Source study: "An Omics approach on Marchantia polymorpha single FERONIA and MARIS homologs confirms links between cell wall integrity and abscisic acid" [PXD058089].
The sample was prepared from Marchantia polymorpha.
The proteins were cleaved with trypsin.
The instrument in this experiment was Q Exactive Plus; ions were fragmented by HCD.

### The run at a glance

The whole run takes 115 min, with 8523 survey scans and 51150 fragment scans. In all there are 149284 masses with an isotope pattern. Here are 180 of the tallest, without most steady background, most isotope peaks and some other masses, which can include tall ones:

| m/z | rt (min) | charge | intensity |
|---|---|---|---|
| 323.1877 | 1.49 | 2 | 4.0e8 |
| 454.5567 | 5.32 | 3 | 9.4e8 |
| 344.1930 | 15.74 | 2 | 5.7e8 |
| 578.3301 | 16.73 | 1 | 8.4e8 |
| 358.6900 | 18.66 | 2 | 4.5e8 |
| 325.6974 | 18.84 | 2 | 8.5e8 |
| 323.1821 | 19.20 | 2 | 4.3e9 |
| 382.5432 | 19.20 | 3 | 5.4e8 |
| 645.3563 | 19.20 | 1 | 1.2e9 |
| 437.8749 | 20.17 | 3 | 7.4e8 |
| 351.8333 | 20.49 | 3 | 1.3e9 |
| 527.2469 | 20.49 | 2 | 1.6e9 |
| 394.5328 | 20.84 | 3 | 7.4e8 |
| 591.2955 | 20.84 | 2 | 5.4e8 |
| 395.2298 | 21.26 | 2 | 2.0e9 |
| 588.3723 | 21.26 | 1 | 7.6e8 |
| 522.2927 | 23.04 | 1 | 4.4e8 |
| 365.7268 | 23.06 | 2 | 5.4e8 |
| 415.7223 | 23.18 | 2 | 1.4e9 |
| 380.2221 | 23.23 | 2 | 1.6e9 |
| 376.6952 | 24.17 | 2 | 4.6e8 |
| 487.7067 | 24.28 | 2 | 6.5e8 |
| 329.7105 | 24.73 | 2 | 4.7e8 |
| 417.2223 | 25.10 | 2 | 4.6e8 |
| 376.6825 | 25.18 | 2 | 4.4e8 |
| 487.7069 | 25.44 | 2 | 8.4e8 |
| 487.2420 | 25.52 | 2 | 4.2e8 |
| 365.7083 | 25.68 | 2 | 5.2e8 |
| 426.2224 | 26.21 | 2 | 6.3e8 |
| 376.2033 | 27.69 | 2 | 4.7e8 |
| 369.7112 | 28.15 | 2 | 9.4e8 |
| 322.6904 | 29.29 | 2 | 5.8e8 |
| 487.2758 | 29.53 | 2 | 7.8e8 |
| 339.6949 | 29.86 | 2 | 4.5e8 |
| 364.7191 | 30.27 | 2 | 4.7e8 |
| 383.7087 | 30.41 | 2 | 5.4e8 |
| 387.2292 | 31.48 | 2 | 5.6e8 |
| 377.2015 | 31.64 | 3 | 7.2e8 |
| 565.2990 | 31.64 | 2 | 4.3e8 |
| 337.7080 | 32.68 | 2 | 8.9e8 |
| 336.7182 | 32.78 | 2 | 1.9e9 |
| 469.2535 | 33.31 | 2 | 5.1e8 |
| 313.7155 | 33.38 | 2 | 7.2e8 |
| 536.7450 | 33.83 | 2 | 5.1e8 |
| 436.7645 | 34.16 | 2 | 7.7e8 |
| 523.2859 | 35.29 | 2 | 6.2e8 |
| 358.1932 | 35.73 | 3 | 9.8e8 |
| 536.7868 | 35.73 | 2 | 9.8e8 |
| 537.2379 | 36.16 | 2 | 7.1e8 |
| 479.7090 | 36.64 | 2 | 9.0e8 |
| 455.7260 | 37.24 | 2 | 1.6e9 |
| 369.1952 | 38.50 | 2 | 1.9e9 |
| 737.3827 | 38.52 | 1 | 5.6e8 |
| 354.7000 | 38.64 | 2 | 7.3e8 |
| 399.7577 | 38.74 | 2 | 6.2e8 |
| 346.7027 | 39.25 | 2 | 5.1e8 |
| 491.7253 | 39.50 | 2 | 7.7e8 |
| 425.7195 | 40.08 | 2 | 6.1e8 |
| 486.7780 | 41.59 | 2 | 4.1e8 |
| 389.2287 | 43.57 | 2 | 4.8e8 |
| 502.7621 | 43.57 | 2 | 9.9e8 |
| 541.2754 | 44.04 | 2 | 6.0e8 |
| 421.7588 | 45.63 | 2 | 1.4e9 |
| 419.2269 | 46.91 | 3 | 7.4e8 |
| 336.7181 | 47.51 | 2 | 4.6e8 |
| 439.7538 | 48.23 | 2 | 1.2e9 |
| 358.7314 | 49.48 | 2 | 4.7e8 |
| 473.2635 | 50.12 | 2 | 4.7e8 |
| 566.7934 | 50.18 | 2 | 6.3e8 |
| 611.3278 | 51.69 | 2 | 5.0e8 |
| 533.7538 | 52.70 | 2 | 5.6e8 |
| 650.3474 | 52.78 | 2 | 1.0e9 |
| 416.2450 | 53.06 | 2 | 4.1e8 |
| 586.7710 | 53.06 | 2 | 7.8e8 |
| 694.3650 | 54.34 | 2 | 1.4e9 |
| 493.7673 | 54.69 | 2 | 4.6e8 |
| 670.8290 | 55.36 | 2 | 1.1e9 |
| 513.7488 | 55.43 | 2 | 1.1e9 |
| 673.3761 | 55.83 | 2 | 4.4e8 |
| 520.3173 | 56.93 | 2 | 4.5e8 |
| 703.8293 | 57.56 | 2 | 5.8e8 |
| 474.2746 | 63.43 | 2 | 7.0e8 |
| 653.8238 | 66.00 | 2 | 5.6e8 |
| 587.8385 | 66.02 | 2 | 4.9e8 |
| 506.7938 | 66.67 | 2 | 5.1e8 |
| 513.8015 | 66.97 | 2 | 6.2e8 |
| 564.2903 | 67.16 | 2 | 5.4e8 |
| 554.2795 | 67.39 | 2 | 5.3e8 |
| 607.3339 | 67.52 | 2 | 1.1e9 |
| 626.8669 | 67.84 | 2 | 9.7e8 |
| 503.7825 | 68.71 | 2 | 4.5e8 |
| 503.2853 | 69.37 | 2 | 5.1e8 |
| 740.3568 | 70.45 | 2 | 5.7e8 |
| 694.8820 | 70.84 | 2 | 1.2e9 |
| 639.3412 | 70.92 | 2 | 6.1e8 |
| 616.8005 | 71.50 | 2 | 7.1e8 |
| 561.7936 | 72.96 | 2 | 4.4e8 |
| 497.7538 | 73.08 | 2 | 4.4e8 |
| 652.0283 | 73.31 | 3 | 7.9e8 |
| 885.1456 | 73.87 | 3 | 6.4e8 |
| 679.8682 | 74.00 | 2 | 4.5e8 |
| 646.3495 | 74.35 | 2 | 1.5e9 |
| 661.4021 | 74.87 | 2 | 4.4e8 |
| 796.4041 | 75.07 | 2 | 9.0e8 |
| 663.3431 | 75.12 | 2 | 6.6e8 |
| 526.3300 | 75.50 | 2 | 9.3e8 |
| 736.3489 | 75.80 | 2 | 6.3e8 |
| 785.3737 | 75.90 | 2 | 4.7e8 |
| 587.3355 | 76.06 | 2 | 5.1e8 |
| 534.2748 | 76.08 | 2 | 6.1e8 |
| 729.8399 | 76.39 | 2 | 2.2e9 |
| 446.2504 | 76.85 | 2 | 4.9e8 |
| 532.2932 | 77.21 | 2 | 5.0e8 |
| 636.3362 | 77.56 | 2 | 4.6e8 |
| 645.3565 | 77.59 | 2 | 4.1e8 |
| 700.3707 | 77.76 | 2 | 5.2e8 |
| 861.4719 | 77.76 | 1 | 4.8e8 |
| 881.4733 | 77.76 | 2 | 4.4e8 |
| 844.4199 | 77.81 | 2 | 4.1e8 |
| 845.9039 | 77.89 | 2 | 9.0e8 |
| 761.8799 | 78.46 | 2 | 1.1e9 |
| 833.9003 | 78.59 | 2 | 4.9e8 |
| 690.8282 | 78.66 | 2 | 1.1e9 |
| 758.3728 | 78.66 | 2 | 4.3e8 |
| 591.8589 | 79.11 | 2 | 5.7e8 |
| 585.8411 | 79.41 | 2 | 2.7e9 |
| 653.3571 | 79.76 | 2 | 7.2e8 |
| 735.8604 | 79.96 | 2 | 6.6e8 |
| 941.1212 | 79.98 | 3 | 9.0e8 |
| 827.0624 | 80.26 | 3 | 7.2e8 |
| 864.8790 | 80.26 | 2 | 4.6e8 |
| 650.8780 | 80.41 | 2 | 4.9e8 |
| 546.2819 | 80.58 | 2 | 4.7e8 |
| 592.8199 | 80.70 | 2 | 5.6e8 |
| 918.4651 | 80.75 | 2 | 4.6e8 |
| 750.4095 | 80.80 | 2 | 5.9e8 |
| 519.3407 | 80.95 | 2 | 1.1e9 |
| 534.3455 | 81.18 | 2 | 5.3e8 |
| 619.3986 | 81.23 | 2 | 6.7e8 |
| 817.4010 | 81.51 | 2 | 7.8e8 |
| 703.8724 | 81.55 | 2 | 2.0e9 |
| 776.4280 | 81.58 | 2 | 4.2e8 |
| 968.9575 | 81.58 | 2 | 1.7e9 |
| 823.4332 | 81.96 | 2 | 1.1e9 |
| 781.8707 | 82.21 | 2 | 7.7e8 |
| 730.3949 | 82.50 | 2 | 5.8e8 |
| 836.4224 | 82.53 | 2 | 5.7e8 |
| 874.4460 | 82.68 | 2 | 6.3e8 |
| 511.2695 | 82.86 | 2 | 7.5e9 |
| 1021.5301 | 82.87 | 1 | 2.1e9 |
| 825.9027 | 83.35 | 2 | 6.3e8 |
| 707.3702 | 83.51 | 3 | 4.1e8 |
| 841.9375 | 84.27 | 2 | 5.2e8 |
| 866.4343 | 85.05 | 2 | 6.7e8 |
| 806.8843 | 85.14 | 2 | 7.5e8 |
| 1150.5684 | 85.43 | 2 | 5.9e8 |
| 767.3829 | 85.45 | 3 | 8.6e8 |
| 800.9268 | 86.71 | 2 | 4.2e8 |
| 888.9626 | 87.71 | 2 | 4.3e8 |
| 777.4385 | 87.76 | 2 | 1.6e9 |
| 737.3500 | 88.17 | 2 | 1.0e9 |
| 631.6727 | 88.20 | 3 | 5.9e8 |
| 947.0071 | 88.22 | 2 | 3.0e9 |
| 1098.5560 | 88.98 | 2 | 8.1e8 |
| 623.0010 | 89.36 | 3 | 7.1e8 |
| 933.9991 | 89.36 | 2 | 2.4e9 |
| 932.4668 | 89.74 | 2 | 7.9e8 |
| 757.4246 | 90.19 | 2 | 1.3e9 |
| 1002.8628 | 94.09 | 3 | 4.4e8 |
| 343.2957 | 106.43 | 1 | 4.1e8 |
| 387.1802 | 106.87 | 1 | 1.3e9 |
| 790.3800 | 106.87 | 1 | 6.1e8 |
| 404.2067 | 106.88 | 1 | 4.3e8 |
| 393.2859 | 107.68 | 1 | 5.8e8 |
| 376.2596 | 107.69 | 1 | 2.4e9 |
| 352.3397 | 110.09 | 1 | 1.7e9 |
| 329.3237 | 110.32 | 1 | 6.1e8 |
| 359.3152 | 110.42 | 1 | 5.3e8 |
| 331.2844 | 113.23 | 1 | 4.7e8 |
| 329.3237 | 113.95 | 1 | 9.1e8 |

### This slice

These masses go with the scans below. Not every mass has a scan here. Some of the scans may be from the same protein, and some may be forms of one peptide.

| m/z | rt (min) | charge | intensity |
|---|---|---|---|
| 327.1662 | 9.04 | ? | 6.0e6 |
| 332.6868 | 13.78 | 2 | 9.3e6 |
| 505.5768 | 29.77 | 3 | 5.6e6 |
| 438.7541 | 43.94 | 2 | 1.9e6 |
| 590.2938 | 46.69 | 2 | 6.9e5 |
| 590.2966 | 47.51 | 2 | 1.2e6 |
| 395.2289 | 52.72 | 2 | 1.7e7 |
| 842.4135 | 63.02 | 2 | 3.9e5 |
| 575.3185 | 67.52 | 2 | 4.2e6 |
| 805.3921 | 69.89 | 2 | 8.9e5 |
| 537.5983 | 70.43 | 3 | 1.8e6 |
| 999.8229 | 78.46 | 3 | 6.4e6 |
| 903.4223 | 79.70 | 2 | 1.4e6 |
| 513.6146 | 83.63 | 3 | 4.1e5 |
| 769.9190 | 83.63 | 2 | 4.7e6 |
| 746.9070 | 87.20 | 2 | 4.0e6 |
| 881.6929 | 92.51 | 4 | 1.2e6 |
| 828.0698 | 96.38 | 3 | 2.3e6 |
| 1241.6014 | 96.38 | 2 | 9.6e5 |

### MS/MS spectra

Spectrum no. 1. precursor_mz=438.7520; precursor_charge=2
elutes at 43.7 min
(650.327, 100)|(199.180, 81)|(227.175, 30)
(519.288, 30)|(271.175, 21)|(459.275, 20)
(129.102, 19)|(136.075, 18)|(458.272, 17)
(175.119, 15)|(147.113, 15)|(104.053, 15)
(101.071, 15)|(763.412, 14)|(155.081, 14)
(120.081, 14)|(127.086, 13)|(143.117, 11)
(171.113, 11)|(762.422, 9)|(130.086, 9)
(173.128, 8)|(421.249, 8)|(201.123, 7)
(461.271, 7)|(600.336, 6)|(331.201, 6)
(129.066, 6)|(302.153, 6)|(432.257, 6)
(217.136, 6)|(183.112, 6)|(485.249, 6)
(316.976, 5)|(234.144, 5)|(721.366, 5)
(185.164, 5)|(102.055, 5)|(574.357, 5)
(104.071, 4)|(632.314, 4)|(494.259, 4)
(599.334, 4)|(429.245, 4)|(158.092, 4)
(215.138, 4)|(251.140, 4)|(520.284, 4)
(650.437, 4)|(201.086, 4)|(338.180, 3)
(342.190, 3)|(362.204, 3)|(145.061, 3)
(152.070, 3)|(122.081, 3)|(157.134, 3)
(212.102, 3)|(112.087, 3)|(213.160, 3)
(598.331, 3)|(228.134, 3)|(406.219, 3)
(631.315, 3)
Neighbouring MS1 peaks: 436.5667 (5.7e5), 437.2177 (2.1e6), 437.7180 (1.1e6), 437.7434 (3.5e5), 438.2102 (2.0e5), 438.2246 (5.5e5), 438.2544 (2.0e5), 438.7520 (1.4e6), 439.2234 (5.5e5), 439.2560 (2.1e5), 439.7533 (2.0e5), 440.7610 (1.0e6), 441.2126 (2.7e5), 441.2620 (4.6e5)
Interpreted peaks: 175.119 [y1 +R] | 432.257 [y4 +TVG] | 519.288 [y5 +S] | 650.327 [y6 +M] | 763.412 [y7 +I] | 227.175 [b2 +LI] | 158.092 [y1-NH3] | 251.140 [y5-H2O++] | 632.314 [y6-H2O] | 199.180 [a2] | 173.128 [TV-CO internal] | 183.112 [TV-H2O internal] | 201.123 [TV internal] | 104.053 [immonium M] | 112.087 [immonium R-NH3]
Ranked matches:
  LIMSTVGR | 99%
From: Uncharacterized protein (AXG93_2982s1090, A0A176VXQ0)

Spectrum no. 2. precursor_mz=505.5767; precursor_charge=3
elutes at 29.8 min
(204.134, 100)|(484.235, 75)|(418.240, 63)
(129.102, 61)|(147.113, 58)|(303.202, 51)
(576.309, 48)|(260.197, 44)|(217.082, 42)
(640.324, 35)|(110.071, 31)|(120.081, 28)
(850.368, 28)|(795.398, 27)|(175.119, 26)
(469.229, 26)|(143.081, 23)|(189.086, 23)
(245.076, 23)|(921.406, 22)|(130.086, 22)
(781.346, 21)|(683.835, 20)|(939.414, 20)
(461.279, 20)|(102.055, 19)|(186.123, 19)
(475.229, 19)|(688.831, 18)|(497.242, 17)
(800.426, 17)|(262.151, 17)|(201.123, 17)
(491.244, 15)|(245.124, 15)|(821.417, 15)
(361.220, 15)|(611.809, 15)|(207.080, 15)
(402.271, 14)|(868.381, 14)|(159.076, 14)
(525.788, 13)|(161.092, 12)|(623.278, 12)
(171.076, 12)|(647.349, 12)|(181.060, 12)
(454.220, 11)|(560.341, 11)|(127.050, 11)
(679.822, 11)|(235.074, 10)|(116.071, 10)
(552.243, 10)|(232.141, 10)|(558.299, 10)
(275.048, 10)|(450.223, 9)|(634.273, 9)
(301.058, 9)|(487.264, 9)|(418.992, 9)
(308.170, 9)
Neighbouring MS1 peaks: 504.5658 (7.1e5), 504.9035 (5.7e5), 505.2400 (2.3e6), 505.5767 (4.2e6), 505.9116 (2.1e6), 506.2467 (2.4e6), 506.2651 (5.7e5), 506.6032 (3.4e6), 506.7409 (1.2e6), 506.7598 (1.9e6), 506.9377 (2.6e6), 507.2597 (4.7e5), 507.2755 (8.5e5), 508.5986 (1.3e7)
Interpreted peaks: 175.119 [y1 +R] | 262.151 [y2 +S] | 361.220 [y3 +V] | 418.240 [y4 +G] | 576.309 [y6 +AS] | 647.349 [y7 +A] | 245.076 [b2 +DE] | 552.243 [b5 +GIH] | 623.278 [b6 +A] | 781.346 [b8 +TG] | 868.381 [b9 +S] | 939.414 [b10 +A] | 245.124 [y2-NH3] | 487.264 [y5-H2O] | 558.299 [y6-H2O] | 850.368 [b9-H2O] | 921.406 [b10-H2O] | 217.082 [a2] | 308.170 [GIH internal] | 102.055 [immonium E] | 110.071 [immonium H]
Ranked matches:
  DEGIHATGSAASGVSR | 99%
From: Exocyst subunit Exo70 family protein (AXG93_2423s1120, A0A176VR95)

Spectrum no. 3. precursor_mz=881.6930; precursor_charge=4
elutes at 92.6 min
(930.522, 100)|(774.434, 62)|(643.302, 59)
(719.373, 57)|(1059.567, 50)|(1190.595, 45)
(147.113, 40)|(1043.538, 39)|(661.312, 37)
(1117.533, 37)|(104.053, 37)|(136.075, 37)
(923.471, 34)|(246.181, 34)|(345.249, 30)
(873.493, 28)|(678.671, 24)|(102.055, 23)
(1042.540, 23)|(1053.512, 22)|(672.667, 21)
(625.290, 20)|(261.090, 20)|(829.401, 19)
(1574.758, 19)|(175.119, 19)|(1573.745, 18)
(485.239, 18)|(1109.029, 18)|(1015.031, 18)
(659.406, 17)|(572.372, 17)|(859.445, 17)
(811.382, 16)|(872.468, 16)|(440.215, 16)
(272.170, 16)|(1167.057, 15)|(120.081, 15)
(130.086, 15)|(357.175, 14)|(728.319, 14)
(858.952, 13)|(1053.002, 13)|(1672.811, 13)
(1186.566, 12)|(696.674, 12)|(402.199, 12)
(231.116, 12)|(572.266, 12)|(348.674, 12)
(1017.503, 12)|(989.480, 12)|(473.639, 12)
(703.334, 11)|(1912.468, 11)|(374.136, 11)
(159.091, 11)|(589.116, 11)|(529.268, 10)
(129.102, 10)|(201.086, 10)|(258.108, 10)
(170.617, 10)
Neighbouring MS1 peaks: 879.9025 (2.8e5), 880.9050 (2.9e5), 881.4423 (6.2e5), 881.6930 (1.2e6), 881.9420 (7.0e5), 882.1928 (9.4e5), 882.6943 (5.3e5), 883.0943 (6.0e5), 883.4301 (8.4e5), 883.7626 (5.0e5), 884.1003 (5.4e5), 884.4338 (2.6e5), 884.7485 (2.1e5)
Interpreted peaks: 147.113 [y1 +K] | 246.181 [y2 +V] | 345.249 [y3 +V] | 572.372 [y6 +GAV] | 659.406 [y7 +S] | 774.434 [y8 +D] | 873.493 [y9 +V] | 930.522 [y10 +G] | 1059.567 [y11 +E] | 1190.595 [y12 +M] | 402.199 [b5] | 661.312 [b8 +TSA] | 829.401 [b10 +PA] | 858.952 [b18++] | 923.471 [b19++ +E] | 1017.503 [b21++ +MG] | 1053.002 [b22++ +A] | 1117.533 [b23++ +E] | 1167.057 [b24++ +V] | 129.102 [y1-H2O] | 130.086 [y1-NH3] | 1042.540 [y11-NH3] | 485.239 [b6-H2O] | 572.266 [b7-H2O] | 643.302 [b8-H2O] | 811.382 [b10-H2O] | 1109.029 [b23-NH3++] | 201.086 [AE internal] | 231.116 [VM internal] | 258.108 [GAE internal] | 261.090 [EM internal] | 357.175 [TSAP internal] | 102.055 [immonium E] | 104.053 [immonium M] | 1043.538 [y11-NH3 isotope] | 1053.512 [b22++ isotope]
Ranked matches:
  TGTAATSAPAPPREPTPLEMGAEVMEGVDSGAVVVK picked at isotope +1 | 99%
From: Uncharacterized protein (AXG93_2982s1090, A0A176VXQ0)

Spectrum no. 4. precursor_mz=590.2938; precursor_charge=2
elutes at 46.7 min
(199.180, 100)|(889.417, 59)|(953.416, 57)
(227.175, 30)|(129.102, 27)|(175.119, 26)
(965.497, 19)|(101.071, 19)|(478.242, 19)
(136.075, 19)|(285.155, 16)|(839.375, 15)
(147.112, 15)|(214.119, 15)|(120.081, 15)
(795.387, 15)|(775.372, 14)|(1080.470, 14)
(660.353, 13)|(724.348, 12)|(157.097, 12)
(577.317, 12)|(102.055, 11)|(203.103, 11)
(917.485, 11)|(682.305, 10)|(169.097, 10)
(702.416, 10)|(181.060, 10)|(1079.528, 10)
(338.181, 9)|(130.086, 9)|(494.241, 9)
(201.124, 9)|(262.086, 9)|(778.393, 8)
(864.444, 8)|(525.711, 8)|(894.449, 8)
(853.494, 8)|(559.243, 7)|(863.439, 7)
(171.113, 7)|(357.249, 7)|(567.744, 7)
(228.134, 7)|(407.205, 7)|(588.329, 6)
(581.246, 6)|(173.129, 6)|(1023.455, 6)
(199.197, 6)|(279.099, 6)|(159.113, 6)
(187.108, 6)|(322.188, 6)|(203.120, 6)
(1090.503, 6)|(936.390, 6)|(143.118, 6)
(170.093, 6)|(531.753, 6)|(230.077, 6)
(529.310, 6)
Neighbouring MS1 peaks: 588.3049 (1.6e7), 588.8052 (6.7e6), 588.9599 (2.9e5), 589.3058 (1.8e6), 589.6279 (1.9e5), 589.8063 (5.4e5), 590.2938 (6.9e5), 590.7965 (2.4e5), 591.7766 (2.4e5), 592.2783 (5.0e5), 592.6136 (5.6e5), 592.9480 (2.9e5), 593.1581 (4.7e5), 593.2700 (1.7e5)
Interpreted peaks: 175.119 [y1 +R] | 407.205 [y3 +TM] | 478.242 [y4 +A] | 577.317 [y5 +V] | 724.348 [y6 +M[Oxidation]] | 839.375 [y7 +D] | 953.416 [y8 +N] | 227.175 [b2 +II] | 775.372 [y7-CH4SO] | 889.417 [y8-CH4SO] | 936.390 [y8-NH3] | 199.180 [a2]
Ranked matches:
  IINDM[Oxidation]VATMR | 90%
From: Peptide deformylase (AXG93_3911s1450, A0A176W4A5)

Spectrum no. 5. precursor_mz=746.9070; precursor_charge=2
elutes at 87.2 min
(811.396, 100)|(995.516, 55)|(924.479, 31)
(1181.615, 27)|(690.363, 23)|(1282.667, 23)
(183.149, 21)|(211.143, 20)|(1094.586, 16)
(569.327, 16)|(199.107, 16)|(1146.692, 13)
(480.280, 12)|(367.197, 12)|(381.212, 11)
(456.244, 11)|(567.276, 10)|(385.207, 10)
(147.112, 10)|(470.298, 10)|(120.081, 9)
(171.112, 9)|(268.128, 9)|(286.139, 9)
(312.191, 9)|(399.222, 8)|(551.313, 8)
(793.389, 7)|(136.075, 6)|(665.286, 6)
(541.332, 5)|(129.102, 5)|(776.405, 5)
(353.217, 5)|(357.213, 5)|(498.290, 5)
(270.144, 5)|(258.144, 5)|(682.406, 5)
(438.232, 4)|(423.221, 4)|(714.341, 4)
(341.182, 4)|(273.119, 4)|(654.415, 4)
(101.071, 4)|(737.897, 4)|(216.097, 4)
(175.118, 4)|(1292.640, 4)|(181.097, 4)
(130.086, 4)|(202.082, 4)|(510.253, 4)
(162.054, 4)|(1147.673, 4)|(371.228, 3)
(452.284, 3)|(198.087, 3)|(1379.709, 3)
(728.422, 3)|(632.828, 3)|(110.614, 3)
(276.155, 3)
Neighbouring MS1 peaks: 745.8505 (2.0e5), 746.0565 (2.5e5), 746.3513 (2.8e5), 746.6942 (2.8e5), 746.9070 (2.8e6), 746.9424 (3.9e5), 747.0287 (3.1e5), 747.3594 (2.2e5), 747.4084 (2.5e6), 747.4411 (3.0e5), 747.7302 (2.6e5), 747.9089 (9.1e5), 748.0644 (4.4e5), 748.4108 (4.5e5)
Interpreted peaks: 147.112 [y1 +K] | 276.155 [y2 +E] | 423.221 [y3 +F] | 510.253 [y4 +S] | 567.276 [y5 +G] | 714.341 [y6 +F] | 811.396 [y7 +P] | 924.479 [y8 +L] | 995.516 [y9 +A] | 1094.586 [y10 +V] | 1181.615 [y11 +S] | 1282.667 [y12 +T] | 1379.709 [y13 +P] | 690.363 [y13++] | 211.143 [b2 +LP] | 312.191 [b3 +T] | 399.222 [b4 +S] | 498.290 [b5 +V] | 569.327 [b6 +A] | 682.406 [b7 +L] | 129.102 [y1-H2O] | 130.086 [y1-NH3] | 258.144 [y2-H2O] | 793.389 [y7-H2O] | 632.828 [y12-H2O++] | 381.212 [b4-H2O] | 480.280 [b5-H2O] | 551.313 [b6-H2O] | 183.149 [a2] | 371.228 [a4] | 470.298 [a5] | 541.332 [a6] | 654.415 [a7] | 737.897 [precursor-H2O++] | 171.112 [VA internal] | 181.097 [PT-H2O internal] | 199.107 [PT internal] | 268.128 [PTS-H2O internal] | 286.139 [PTS internal] | 385.207 [PTSV internal] | 456.244 [PTSVA internal] | 665.286 [PFGSFE internal] | 120.081 [immonium F]
Ranked matches:
  LPTSVALPFGSFEK | 99%
From: Uncharacterized protein (AXG93_2982s1090, A0A176VXQ0)

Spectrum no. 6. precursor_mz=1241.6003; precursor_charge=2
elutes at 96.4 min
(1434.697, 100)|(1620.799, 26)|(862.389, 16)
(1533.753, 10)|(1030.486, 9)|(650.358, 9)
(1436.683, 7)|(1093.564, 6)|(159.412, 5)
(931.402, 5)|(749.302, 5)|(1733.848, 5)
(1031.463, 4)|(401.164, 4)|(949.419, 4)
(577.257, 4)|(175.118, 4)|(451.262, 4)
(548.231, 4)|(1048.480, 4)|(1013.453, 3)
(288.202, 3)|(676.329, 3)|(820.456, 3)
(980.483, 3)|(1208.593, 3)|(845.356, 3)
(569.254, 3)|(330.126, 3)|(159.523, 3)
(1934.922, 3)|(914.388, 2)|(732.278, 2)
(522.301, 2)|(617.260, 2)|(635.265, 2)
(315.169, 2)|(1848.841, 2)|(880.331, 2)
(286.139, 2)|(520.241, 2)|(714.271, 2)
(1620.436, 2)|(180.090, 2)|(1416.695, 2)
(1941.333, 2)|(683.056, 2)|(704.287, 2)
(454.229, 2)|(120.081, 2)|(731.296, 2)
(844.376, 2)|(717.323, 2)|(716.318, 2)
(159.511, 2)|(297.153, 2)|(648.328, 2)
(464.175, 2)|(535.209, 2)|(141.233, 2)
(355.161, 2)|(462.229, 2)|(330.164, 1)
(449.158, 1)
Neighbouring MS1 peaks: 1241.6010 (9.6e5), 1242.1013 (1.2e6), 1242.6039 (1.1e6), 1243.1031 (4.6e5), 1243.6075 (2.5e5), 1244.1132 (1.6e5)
Interpreted peaks: 175.118 [y1 +R] | 288.202 [y2 +L] | 451.262 [y3 +Y] | 522.301 [y4 +A] | 650.358 [y5 +Q] | 820.456 [y7 +GI] | 980.483 [y8 +C[Carbamidomethyl]] | 1093.564 [y9 +L] | 1208.593 [y10 +D] | 1434.697 [y12 +PE] | 1533.753 [y13 +V] | 1620.799 [y14 +S] | 1733.848 [y15 +I] | 1934.922 [y17 +SN] | 286.139 [b3 +ADV] | 401.164 [b4 +D] | 548.231 [b5 +F] | 635.265 [b6 +S] | 749.302 [b7 +N] | 862.389 [b8 +I] | 949.419 [b9 +S] | 1048.480 [b10 +V] | 1416.695 [y12-H2O] | 617.260 [b6-H2O] | 731.296 [b7-H2O] | 732.278 [b7-NH3] | 844.376 [b8-H2O] | 845.356 [b8-NH3] | 931.402 [b9-H2O] | 1030.486 [b10-H2O] | 1031.463 [b10-NH3] | 330.126 [DVD internal] | 462.229 [FSNI internal] | 464.175 [DFSN internal] | 120.081 [immonium F]
Ranked matches:
  ADVDFSNISVPEDLC[Carbamidomethyl]GIQAYLR | 99%
From: Uncharacterized protein (AXG93_2982s1090, A0A176VXQ0)

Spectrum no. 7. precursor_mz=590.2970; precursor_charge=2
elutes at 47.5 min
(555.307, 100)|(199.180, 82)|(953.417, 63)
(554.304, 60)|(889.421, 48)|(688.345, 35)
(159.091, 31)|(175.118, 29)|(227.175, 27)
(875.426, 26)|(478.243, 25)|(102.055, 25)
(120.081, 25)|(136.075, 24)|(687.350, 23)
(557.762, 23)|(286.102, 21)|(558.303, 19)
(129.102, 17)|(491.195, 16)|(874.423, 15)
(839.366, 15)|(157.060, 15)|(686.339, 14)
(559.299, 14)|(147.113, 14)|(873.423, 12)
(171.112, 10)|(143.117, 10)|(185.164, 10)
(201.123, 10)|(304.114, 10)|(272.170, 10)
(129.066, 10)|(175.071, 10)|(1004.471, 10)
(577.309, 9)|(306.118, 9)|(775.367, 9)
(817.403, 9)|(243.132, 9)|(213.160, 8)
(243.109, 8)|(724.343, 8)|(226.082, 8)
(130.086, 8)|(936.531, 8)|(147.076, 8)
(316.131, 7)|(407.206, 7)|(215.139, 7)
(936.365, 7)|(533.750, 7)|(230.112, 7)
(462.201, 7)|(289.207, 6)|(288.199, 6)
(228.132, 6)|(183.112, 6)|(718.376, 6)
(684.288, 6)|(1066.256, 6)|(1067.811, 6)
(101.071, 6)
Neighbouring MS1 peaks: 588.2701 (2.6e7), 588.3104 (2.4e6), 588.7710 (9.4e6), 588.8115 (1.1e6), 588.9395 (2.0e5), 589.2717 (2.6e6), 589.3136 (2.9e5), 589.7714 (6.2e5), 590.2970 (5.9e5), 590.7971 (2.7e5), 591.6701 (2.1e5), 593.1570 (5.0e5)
Same precursor as scan 4. Shared peaks include that scan's b2, y1, y3, y4, y5, y6, y7 and y8.
Interpreted peaks: 175.118 [y1 +R] | 407.206 [y3 +TM] | 478.243 [y4 +A] | 577.309 [y5 +V] | 724.343 [y6 +M[Oxidation]] | 839.366 [y7 +D] | 953.417 [y8 +N] | 533.750 [y9++ +I] | 227.175 [b2 +II] | 874.423 [b8] | 559.299 [y5-H2O] | 889.421 [y8-CH4SO] | 199.180 [a2]
Ranked matches:
  IINDM[Oxidation]VATMR | 99%
From: Peptide deformylase (AXG93_3911s1450, A0A176W4A5)

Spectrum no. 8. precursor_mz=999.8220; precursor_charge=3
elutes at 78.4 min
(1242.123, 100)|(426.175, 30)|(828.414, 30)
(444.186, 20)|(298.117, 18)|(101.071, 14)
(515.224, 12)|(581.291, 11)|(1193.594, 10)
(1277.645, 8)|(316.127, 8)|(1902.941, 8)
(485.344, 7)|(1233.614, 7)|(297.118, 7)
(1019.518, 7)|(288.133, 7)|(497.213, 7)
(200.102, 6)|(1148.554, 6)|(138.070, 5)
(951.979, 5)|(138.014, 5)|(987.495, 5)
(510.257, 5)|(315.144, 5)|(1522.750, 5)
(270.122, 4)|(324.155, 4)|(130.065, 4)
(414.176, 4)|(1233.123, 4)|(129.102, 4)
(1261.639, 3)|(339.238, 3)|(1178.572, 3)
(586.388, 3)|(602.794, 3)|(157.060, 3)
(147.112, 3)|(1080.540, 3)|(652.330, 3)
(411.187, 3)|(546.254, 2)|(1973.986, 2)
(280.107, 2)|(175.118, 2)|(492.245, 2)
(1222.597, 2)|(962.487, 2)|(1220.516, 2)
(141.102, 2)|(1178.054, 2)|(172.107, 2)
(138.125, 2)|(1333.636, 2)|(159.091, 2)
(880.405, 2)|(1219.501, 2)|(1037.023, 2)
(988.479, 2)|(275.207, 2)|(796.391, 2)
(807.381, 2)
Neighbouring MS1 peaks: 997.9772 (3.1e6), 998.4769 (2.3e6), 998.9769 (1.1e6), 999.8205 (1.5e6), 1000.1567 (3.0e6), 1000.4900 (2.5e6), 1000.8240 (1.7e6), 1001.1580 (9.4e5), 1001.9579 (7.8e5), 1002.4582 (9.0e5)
Interpreted peaks: 147.112 [y1 +K] | 275.207 [y2 +K] | 485.344 [y4 +PL] | 586.388 [y5 +T] | 962.487 [y8 +SC[Carbamidomethyl]E] | 1019.518 [y9 +G] | 510.257 [y9++] | 1148.554 [y10 +E] | 1261.639 [y11 +L] | 1902.941 [y17] | 951.979 [y17++] | 1973.986 [y18 +A] | 987.495 [y18++] | 1037.023 [y19++ +V] | 1080.540 [y20++ +S] | 1193.594 [y22++ +PE] | 1242.123 [y23++ +P] | 1277.645 [y24++ +A] | 316.127 [b2 +EW] | 444.186 [b3 +Q] | 515.224 [b4 +A] | 129.102 [y1-H2O] | 1233.123 [y23-H2O++] | 1233.614 [y23-NH3++] | 298.117 [b2-H2O] | 426.175 [b3-H2O] | 497.213 [b4-H2O] | 288.133 [a2] | 172.107 [QA-CO internal] | 200.102 [QA internal] | 315.144 [WQ internal] | 324.155 [PPE internal] | 339.238 [PLK internal] | 411.187 [PPES internal] | 581.291 [PPESVA internal] | 101.071 [immonium Q] | 159.091 [immonium W]
Ranked matches:
  EWQAPPESVAPENSTLLEGSC[Carbamidomethyl]ETPLKK | 99%
From: Uncharacterized protein (AXG93_2982s1090, A0A176VXQ0)

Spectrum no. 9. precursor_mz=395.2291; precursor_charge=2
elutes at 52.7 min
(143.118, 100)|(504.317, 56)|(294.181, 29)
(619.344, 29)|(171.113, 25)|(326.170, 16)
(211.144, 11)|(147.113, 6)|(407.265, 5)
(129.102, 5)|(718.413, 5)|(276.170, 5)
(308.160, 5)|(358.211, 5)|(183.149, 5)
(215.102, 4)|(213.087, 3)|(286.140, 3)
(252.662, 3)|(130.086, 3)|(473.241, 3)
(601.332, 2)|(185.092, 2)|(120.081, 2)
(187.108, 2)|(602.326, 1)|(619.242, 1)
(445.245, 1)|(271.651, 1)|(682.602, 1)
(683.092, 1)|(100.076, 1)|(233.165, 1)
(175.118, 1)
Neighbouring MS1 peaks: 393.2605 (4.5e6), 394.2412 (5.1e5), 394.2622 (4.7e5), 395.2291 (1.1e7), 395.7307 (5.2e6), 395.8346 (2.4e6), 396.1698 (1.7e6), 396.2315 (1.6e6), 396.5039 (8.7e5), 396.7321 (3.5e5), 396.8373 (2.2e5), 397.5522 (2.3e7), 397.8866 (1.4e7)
Interpreted peaks: 147.113 [y1 +K] | 294.181 [y2 +F] | 407.265 [y3 +L] | 504.317 [y4 +P] | 252.662 [y4++] | 619.344 [y5 +D] | 718.413 [y6 +V] | 171.113 [b2 +AV] | 286.140 [b3 +D] | 129.102 [y1-H2O] | 130.086 [y1-NH3] | 276.170 [y2-H2O] | 601.332 [y5-H2O] | 143.118 [a2] | 183.149 [PL-CO internal] | 185.092 [DP-CO internal] | 187.108 [VD-CO internal] | 211.144 [PL internal] | 213.087 [DP internal] | 215.102 [VD internal] | 326.170 [DPL internal] | 358.211 [PLF internal] | 473.241 [DPLF internal] | 120.081 [immonium F]
Ranked matches:
  AVDPLFK | 99%
From: EF-hand domain-containing protein (AXG93_1027s1020, A0A176W318)

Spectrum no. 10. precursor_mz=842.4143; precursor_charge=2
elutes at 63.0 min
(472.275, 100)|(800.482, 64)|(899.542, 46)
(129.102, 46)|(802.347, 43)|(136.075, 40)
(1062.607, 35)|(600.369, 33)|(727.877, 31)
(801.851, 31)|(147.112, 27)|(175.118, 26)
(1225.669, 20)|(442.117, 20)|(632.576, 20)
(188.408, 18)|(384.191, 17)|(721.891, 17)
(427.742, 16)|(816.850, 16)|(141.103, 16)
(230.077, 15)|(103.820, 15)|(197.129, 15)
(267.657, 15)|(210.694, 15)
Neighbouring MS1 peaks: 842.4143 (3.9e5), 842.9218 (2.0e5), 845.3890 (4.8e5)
Interpreted peaks: 147.112 [y1 +K] | 472.275 [y4 +PVE] | 600.369 [y5 +K] | 800.482 [y7 +SL] | 899.542 [y8 +V] | 1062.607 [y9 +Y] | 1225.669 [y10 +Y] | 727.877 [y13++ +GGD] | 230.077 [b2 +DN] | 129.102 [y1-H2O] | 442.117 [b5-NH3] | 197.129 [PV internal] | 136.075 [immonium Y]
Ranked matches:
  DNGGDYYVSLKPVEK | 99%
From: Uncharacterized protein (AXG93_2982s1090, A0A176VXQ0)

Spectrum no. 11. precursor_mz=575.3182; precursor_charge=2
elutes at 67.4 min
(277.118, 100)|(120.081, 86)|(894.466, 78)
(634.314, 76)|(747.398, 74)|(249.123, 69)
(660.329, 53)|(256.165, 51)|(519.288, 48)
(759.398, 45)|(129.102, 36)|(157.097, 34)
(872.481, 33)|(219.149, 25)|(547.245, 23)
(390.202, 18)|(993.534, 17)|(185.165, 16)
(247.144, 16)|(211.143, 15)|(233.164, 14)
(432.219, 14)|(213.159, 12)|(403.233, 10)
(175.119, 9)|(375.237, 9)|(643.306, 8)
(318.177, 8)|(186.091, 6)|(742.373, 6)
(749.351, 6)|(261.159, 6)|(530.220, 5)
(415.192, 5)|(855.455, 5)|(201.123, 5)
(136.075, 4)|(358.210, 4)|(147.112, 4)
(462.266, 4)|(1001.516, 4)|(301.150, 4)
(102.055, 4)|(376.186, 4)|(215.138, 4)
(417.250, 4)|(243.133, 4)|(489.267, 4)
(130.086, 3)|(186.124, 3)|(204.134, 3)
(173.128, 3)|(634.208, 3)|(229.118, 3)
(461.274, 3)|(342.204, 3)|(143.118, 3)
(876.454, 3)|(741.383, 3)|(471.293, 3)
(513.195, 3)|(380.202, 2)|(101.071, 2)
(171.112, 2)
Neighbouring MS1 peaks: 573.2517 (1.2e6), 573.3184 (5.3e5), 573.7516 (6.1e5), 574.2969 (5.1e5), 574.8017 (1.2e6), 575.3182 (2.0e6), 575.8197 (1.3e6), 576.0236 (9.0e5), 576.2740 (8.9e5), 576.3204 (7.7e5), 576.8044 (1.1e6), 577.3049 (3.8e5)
Interpreted peaks: 175.119 [y1 +R] | 375.237 [y3 +TV] | 462.266 [y4 +S] | 519.288 [y5 +G] | 634.314 [y6 +D] | 747.398 [y7 +I] | 894.466 [y8 +F] | 993.534 [y9 +V] | 157.097 [b2 +GV] | 256.165 [b3 +V] | 403.233 [b4 +F] | 358.210 [y3-NH3] | 129.102 [a2] | 173.128 [TV-CO internal] | 201.123 [TV internal] | 219.149 [VF-CO internal] | 229.118 [ID internal] | 233.164 [FI-CO internal] | 247.144 [VF internal] | 261.159 [FI internal] | 376.186 [FID internal] | 120.081 [immonium F]
Ranked matches:
  GVVFIDGSTVR | 99%
From: EF-hand domain-containing protein (AXG93_1027s1020, A0A176W318)
Further peaks fit a co-eluting peptide: FEIVLDNNGK [z=2] - 147.112 [y1] | 204.134 [y2] | 277.118 [b2] | 318.177 [y3] | 390.202 [b3] | 432.219 [y4] | 489.267 [b4] | 547.245 [y5] | 660.329 [y6] | 759.398 [y7] | 872.481 [y8]

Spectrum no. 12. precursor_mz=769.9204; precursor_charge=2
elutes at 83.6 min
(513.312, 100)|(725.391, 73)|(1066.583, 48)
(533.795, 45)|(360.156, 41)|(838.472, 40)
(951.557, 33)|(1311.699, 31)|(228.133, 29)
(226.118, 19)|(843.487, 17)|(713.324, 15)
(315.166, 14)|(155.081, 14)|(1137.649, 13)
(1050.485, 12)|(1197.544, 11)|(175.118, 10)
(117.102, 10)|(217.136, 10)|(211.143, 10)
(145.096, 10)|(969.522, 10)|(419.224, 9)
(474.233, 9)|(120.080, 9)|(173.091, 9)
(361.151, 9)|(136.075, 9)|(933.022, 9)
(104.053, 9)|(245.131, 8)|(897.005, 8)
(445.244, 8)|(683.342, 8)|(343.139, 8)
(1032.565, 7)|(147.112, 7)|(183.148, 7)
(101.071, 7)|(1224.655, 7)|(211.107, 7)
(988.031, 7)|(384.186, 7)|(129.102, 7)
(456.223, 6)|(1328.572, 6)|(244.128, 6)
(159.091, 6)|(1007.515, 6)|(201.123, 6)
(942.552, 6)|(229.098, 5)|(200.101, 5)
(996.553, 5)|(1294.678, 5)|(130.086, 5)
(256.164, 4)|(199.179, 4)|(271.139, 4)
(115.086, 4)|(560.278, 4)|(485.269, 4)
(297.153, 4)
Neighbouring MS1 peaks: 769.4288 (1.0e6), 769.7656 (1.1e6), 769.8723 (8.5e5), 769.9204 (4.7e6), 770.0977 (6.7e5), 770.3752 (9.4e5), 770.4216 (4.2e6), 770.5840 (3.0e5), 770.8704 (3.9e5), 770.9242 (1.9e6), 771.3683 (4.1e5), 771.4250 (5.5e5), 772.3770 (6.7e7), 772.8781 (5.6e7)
Interpreted peaks: 175.118 [y1 +R] | 513.312 [y4 +PQL] | 725.391 [y6 +PD] | 838.472 [y7 +I] | 951.557 [y8 +I] | 1311.699 [y11 +SSW] | 228.133 [b2 +VQ] | 315.166 [b3 +S] | 1294.678 [y11-NH3] | 211.107 [b2-NH3] | 297.153 [b3-H2O] | 384.186 [b4-H2O] | 683.342 [b6-H2O] | 183.148 [IP-CO internal] | 211.143 [IP internal] | 226.118 [PQ internal] | 343.139 [SSW-H2O internal] | 361.151 [SSW internal] | 474.233 [SSWI internal] | 101.071 [immonium Q] | 159.091 [immonium W]
Ranked matches:
  VQSSWIIPDPQLR | 99%
From: Exocyst subunit Exo70 family protein (AXG93_2423s1120, A0A176VR95)

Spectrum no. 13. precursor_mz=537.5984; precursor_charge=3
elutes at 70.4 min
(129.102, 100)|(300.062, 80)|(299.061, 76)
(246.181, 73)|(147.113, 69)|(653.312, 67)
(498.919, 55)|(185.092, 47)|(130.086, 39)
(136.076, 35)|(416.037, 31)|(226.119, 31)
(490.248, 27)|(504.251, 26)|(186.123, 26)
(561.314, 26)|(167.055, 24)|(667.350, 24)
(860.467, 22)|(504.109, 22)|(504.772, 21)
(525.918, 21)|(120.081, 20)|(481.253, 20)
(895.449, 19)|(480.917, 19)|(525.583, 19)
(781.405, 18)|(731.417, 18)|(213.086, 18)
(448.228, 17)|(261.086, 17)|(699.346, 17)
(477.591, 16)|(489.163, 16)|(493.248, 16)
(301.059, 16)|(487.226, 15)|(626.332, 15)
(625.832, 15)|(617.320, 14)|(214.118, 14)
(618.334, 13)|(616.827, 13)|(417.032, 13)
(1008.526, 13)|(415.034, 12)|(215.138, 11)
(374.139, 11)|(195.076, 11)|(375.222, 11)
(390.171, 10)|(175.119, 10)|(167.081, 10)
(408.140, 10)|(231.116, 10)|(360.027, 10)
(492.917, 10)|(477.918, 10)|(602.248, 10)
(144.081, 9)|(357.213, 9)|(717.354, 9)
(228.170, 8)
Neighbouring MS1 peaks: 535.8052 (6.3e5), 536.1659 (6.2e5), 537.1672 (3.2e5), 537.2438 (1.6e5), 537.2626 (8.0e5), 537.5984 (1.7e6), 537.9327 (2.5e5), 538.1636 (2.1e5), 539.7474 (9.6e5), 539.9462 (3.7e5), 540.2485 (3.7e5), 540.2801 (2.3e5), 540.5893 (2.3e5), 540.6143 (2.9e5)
Interpreted peaks: 147.113 [y1 +K] | 246.181 [y2 +V] | 375.222 [y3 +E] | 490.248 [y4 +D] | 653.312 [y5 +Y] | 781.405 [y6 +K] | 895.449 [y7 +N] | 448.228 [y7++] | 1008.526 [y8 +L] | 504.772 [y8++] | 561.314 [y9++ +L] | 625.832 [y10++ +E] | 699.346 [y11++ +M[Oxidation]] | 498.919 [y12+++ +P] | 213.086 [b2 +DP] | 489.163 [b4 +M[Oxidation]E] | 602.248 [b5 +L] | 129.102 [y1-H2O] | 130.086 [y1-NH3] | 228.170 [y2-H2O] | 357.213 [y3-H2O] | 616.827 [y10-H2O++] | 617.320 [y10-NH3++] | 667.350 [y11-CH4SO++] | 195.076 [b2-H2O] | 185.092 [a2] | 374.139 [PM[Oxidation]E internal] | 390.171 [M[Oxidation]EL internal] | 408.140 [YDE internal] | 136.076 [immonium Y] | 626.332 [y10++ isotope]
Ranked matches:
  DPM[Oxidation]ELLNKYDEVK picked at isotope +1 | 99%
From: Uncharacterized protein (AXG93_2982s1090, A0A176VXQ0)

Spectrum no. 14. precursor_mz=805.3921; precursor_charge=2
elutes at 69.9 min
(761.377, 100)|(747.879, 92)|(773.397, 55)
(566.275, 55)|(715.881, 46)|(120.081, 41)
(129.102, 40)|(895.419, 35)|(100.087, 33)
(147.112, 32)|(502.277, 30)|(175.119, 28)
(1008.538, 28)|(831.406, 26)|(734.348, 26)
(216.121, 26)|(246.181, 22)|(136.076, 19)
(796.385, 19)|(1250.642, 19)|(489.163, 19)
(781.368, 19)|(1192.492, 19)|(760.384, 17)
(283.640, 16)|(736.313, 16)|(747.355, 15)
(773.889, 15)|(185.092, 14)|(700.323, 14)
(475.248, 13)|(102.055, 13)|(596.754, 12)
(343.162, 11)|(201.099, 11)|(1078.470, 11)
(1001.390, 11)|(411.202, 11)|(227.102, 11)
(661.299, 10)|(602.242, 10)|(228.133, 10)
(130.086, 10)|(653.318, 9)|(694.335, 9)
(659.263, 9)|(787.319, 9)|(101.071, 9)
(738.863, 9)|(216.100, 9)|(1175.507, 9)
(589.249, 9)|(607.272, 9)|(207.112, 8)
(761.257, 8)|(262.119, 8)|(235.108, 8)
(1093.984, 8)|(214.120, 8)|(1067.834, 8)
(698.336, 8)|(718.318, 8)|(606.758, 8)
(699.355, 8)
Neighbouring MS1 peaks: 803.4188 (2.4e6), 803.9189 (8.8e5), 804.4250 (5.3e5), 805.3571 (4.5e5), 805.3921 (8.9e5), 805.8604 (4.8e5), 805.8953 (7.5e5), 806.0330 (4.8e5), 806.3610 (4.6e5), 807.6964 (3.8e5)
Interpreted peaks: 147.112 [y1 +K] | 246.181 [y2 +V] | 653.318 [y5 +YDE] | 1008.538 [y8 +LNK] | 1250.642 [y10 +EL] | 699.355 [y11++ +M[Oxidation]] | 747.879 [y12++ +P] | 489.163 [b4] | 602.242 [b5 +L] | 129.102 [y1-H2O] | 130.086 [y1-NH3] | 715.881 [y12-CH4SO++] | 738.863 [y12-H2O++] | 185.092 [a2] | 773.397 [precursor-CH4SO++] | 796.385 [precursor-H2O++] | 102.055 [immonium E] | 136.076 [immonium Y]
Ranked matches:
  DPM[Oxidation]ELLNKYDEVK | 99%
From: Uncharacterized protein (AXG93_2982s1090, A0A176VXQ0)

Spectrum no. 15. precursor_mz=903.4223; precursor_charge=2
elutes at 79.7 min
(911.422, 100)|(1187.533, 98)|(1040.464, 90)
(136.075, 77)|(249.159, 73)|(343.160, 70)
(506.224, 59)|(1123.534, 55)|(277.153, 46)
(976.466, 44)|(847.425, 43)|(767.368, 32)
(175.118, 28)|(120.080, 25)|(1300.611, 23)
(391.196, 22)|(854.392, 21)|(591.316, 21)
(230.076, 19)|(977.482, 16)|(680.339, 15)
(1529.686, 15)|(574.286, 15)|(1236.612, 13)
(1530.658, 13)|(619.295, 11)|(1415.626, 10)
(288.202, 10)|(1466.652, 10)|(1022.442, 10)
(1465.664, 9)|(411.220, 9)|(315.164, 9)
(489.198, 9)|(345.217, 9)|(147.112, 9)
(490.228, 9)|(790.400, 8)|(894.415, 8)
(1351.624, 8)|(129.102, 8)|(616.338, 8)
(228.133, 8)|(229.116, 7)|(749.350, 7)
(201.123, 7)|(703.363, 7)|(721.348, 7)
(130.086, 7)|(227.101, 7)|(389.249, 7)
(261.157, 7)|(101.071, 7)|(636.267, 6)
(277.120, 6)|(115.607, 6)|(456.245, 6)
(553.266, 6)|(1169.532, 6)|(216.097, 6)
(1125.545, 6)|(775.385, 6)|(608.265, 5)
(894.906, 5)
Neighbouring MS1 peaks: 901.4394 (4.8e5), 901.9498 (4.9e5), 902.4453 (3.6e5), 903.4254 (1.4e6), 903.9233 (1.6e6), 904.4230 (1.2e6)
Interpreted peaks: 175.118 [y1 +R] | 288.202 [y2 +L] | 389.249 [y3 +T] | 680.339 [y6 +GSM[Oxidation]] | 767.368 [y7 +S] | 854.392 [y8 +S] | 911.422 [y9 +G] | 1040.464 [y10 +E] | 1187.533 [y11 +F] | 1300.611 [y12 +L] | 1529.686 [y14 +ND] | 277.153 [b2 +YL] | 391.196 [b3 +N] | 506.224 [b4 +D] | 616.338 [y6-CH4SO] | 790.400 [y8-CH4SO] | 847.425 [y9-CH4SO] | 976.466 [y10-CH4SO] | 1123.534 [y11-CH4SO] | 1236.612 [y12-CH4SO] | 489.198 [b4-NH3] | 749.350 [b6-NH3] | 1022.442 [b9-NH3] | 249.159 [a2] | 894.415 [precursor-H2O++] | 894.906 [precursor-NH3++] | 201.123 [DL-CO internal] | 228.133 [LN internal] | 229.116 [DL internal] | 230.076 [ND internal] | 261.157 [LF internal] | 343.160 [LND internal] | 456.245 [LNDL internal] | 490.228 [NDLF internal] | 120.080 [immonium F] | 136.075 [immonium Y]
Ranked matches:
  YLNDLFEGSSGSM[Oxidation]TLR | 99%
From: Exocyst subunit Exo70 family protein (AXG93_2423s1120, A0A176VR95)

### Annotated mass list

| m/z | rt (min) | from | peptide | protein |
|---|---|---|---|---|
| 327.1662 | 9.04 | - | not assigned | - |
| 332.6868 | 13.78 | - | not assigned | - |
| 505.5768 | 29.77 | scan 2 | DEGIHATGSAASGVSR | Exocyst subunit Exo70 family protein (A0A176VR95) |
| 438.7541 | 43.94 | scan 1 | LIMSTVGR | Uncharacterized protein (A0A176VXQ0) |
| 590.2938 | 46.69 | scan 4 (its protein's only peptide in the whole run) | IINDM[Oxidation]VATMR | Peptide deformylase (A0A176W4A5) (rests on one peptide) |
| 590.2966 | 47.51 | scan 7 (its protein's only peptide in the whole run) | IINDM[Oxidation]VATMR | Peptide deformylase (A0A176W4A5) (rests on one peptide) |
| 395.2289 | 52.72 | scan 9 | AVDPLFK | EF-hand domain-containing protein (A0A176W318) |
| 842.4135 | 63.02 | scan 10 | DNGGDYYVSLKPVEK | Uncharacterized protein (A0A176VXQ0) |
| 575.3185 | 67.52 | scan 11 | GVVFIDGSTVR | EF-hand domain-containing protein (A0A176W318) |
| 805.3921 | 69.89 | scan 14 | DPM[Oxidation]ELLNKYDEVK | Uncharacterized protein (A0A176VXQ0) |
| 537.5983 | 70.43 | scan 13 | DPM[Oxidation]ELLNKYDEVK picked at isotope +1 | Uncharacterized protein (A0A176VXQ0) |
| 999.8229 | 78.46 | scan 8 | EWQAPPESVAPENSTLLEGSC[Carbamidomethyl]ETPLKK | Uncharacterized protein (A0A176VXQ0) |
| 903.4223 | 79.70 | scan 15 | YLNDLFEGSSGSM[Oxidation]TLR | Exocyst subunit Exo70 family protein (A0A176VR95) |
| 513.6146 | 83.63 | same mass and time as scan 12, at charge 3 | VQSSWIIPDPQLR | Exocyst subunit Exo70 family protein (A0A176VR95) |
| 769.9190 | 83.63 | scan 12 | VQSSWIIPDPQLR | Exocyst subunit Exo70 family protein (A0A176VR95) |
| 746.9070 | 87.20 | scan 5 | LPTSVALPFGSFEK | Uncharacterized protein (A0A176VXQ0) |
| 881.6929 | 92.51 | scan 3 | TGTAATSAPAPPREPTPLEMGAEVMEGVDSGAVVVK picked at isotope +1 | Uncharacterized protein (A0A176VXQ0) |
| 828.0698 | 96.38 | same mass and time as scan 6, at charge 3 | ADVDFSNISVPEDLC[Carbamidomethyl]GIQAYLR | Uncharacterized protein (A0A176VXQ0) |
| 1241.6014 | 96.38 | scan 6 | ADVDFSNISVPEDLC[Carbamidomethyl]GIQAYLR | Uncharacterized protein (A0A176VXQ0) |

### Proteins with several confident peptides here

- Scans 1, 3, 5, 6, 8, 10, 13 and 14: 7 peptides of Uncharacterized protein (AXG93_2982s1090, A0A176VXQ0). These scans cover residues 267-288, 371-419, 465-491, 527-541, 649-656 and 1175-1188 of its 1461 residues.
- Scans 2, 12 and 15: 3 peptides of Exocyst subunit Exo70 family protein (AXG93_2423s1120, A0A176VR95). These scans cover residues 610-625, 645-657 and 703-718 of its 725 residues.
- Scans 9 and 11: 2 peptides of EF-hand domain-containing protein (AXG93_1027s1020, A0A176W318). These scans cover residues 2-12 and 24-30 of its 191 residues.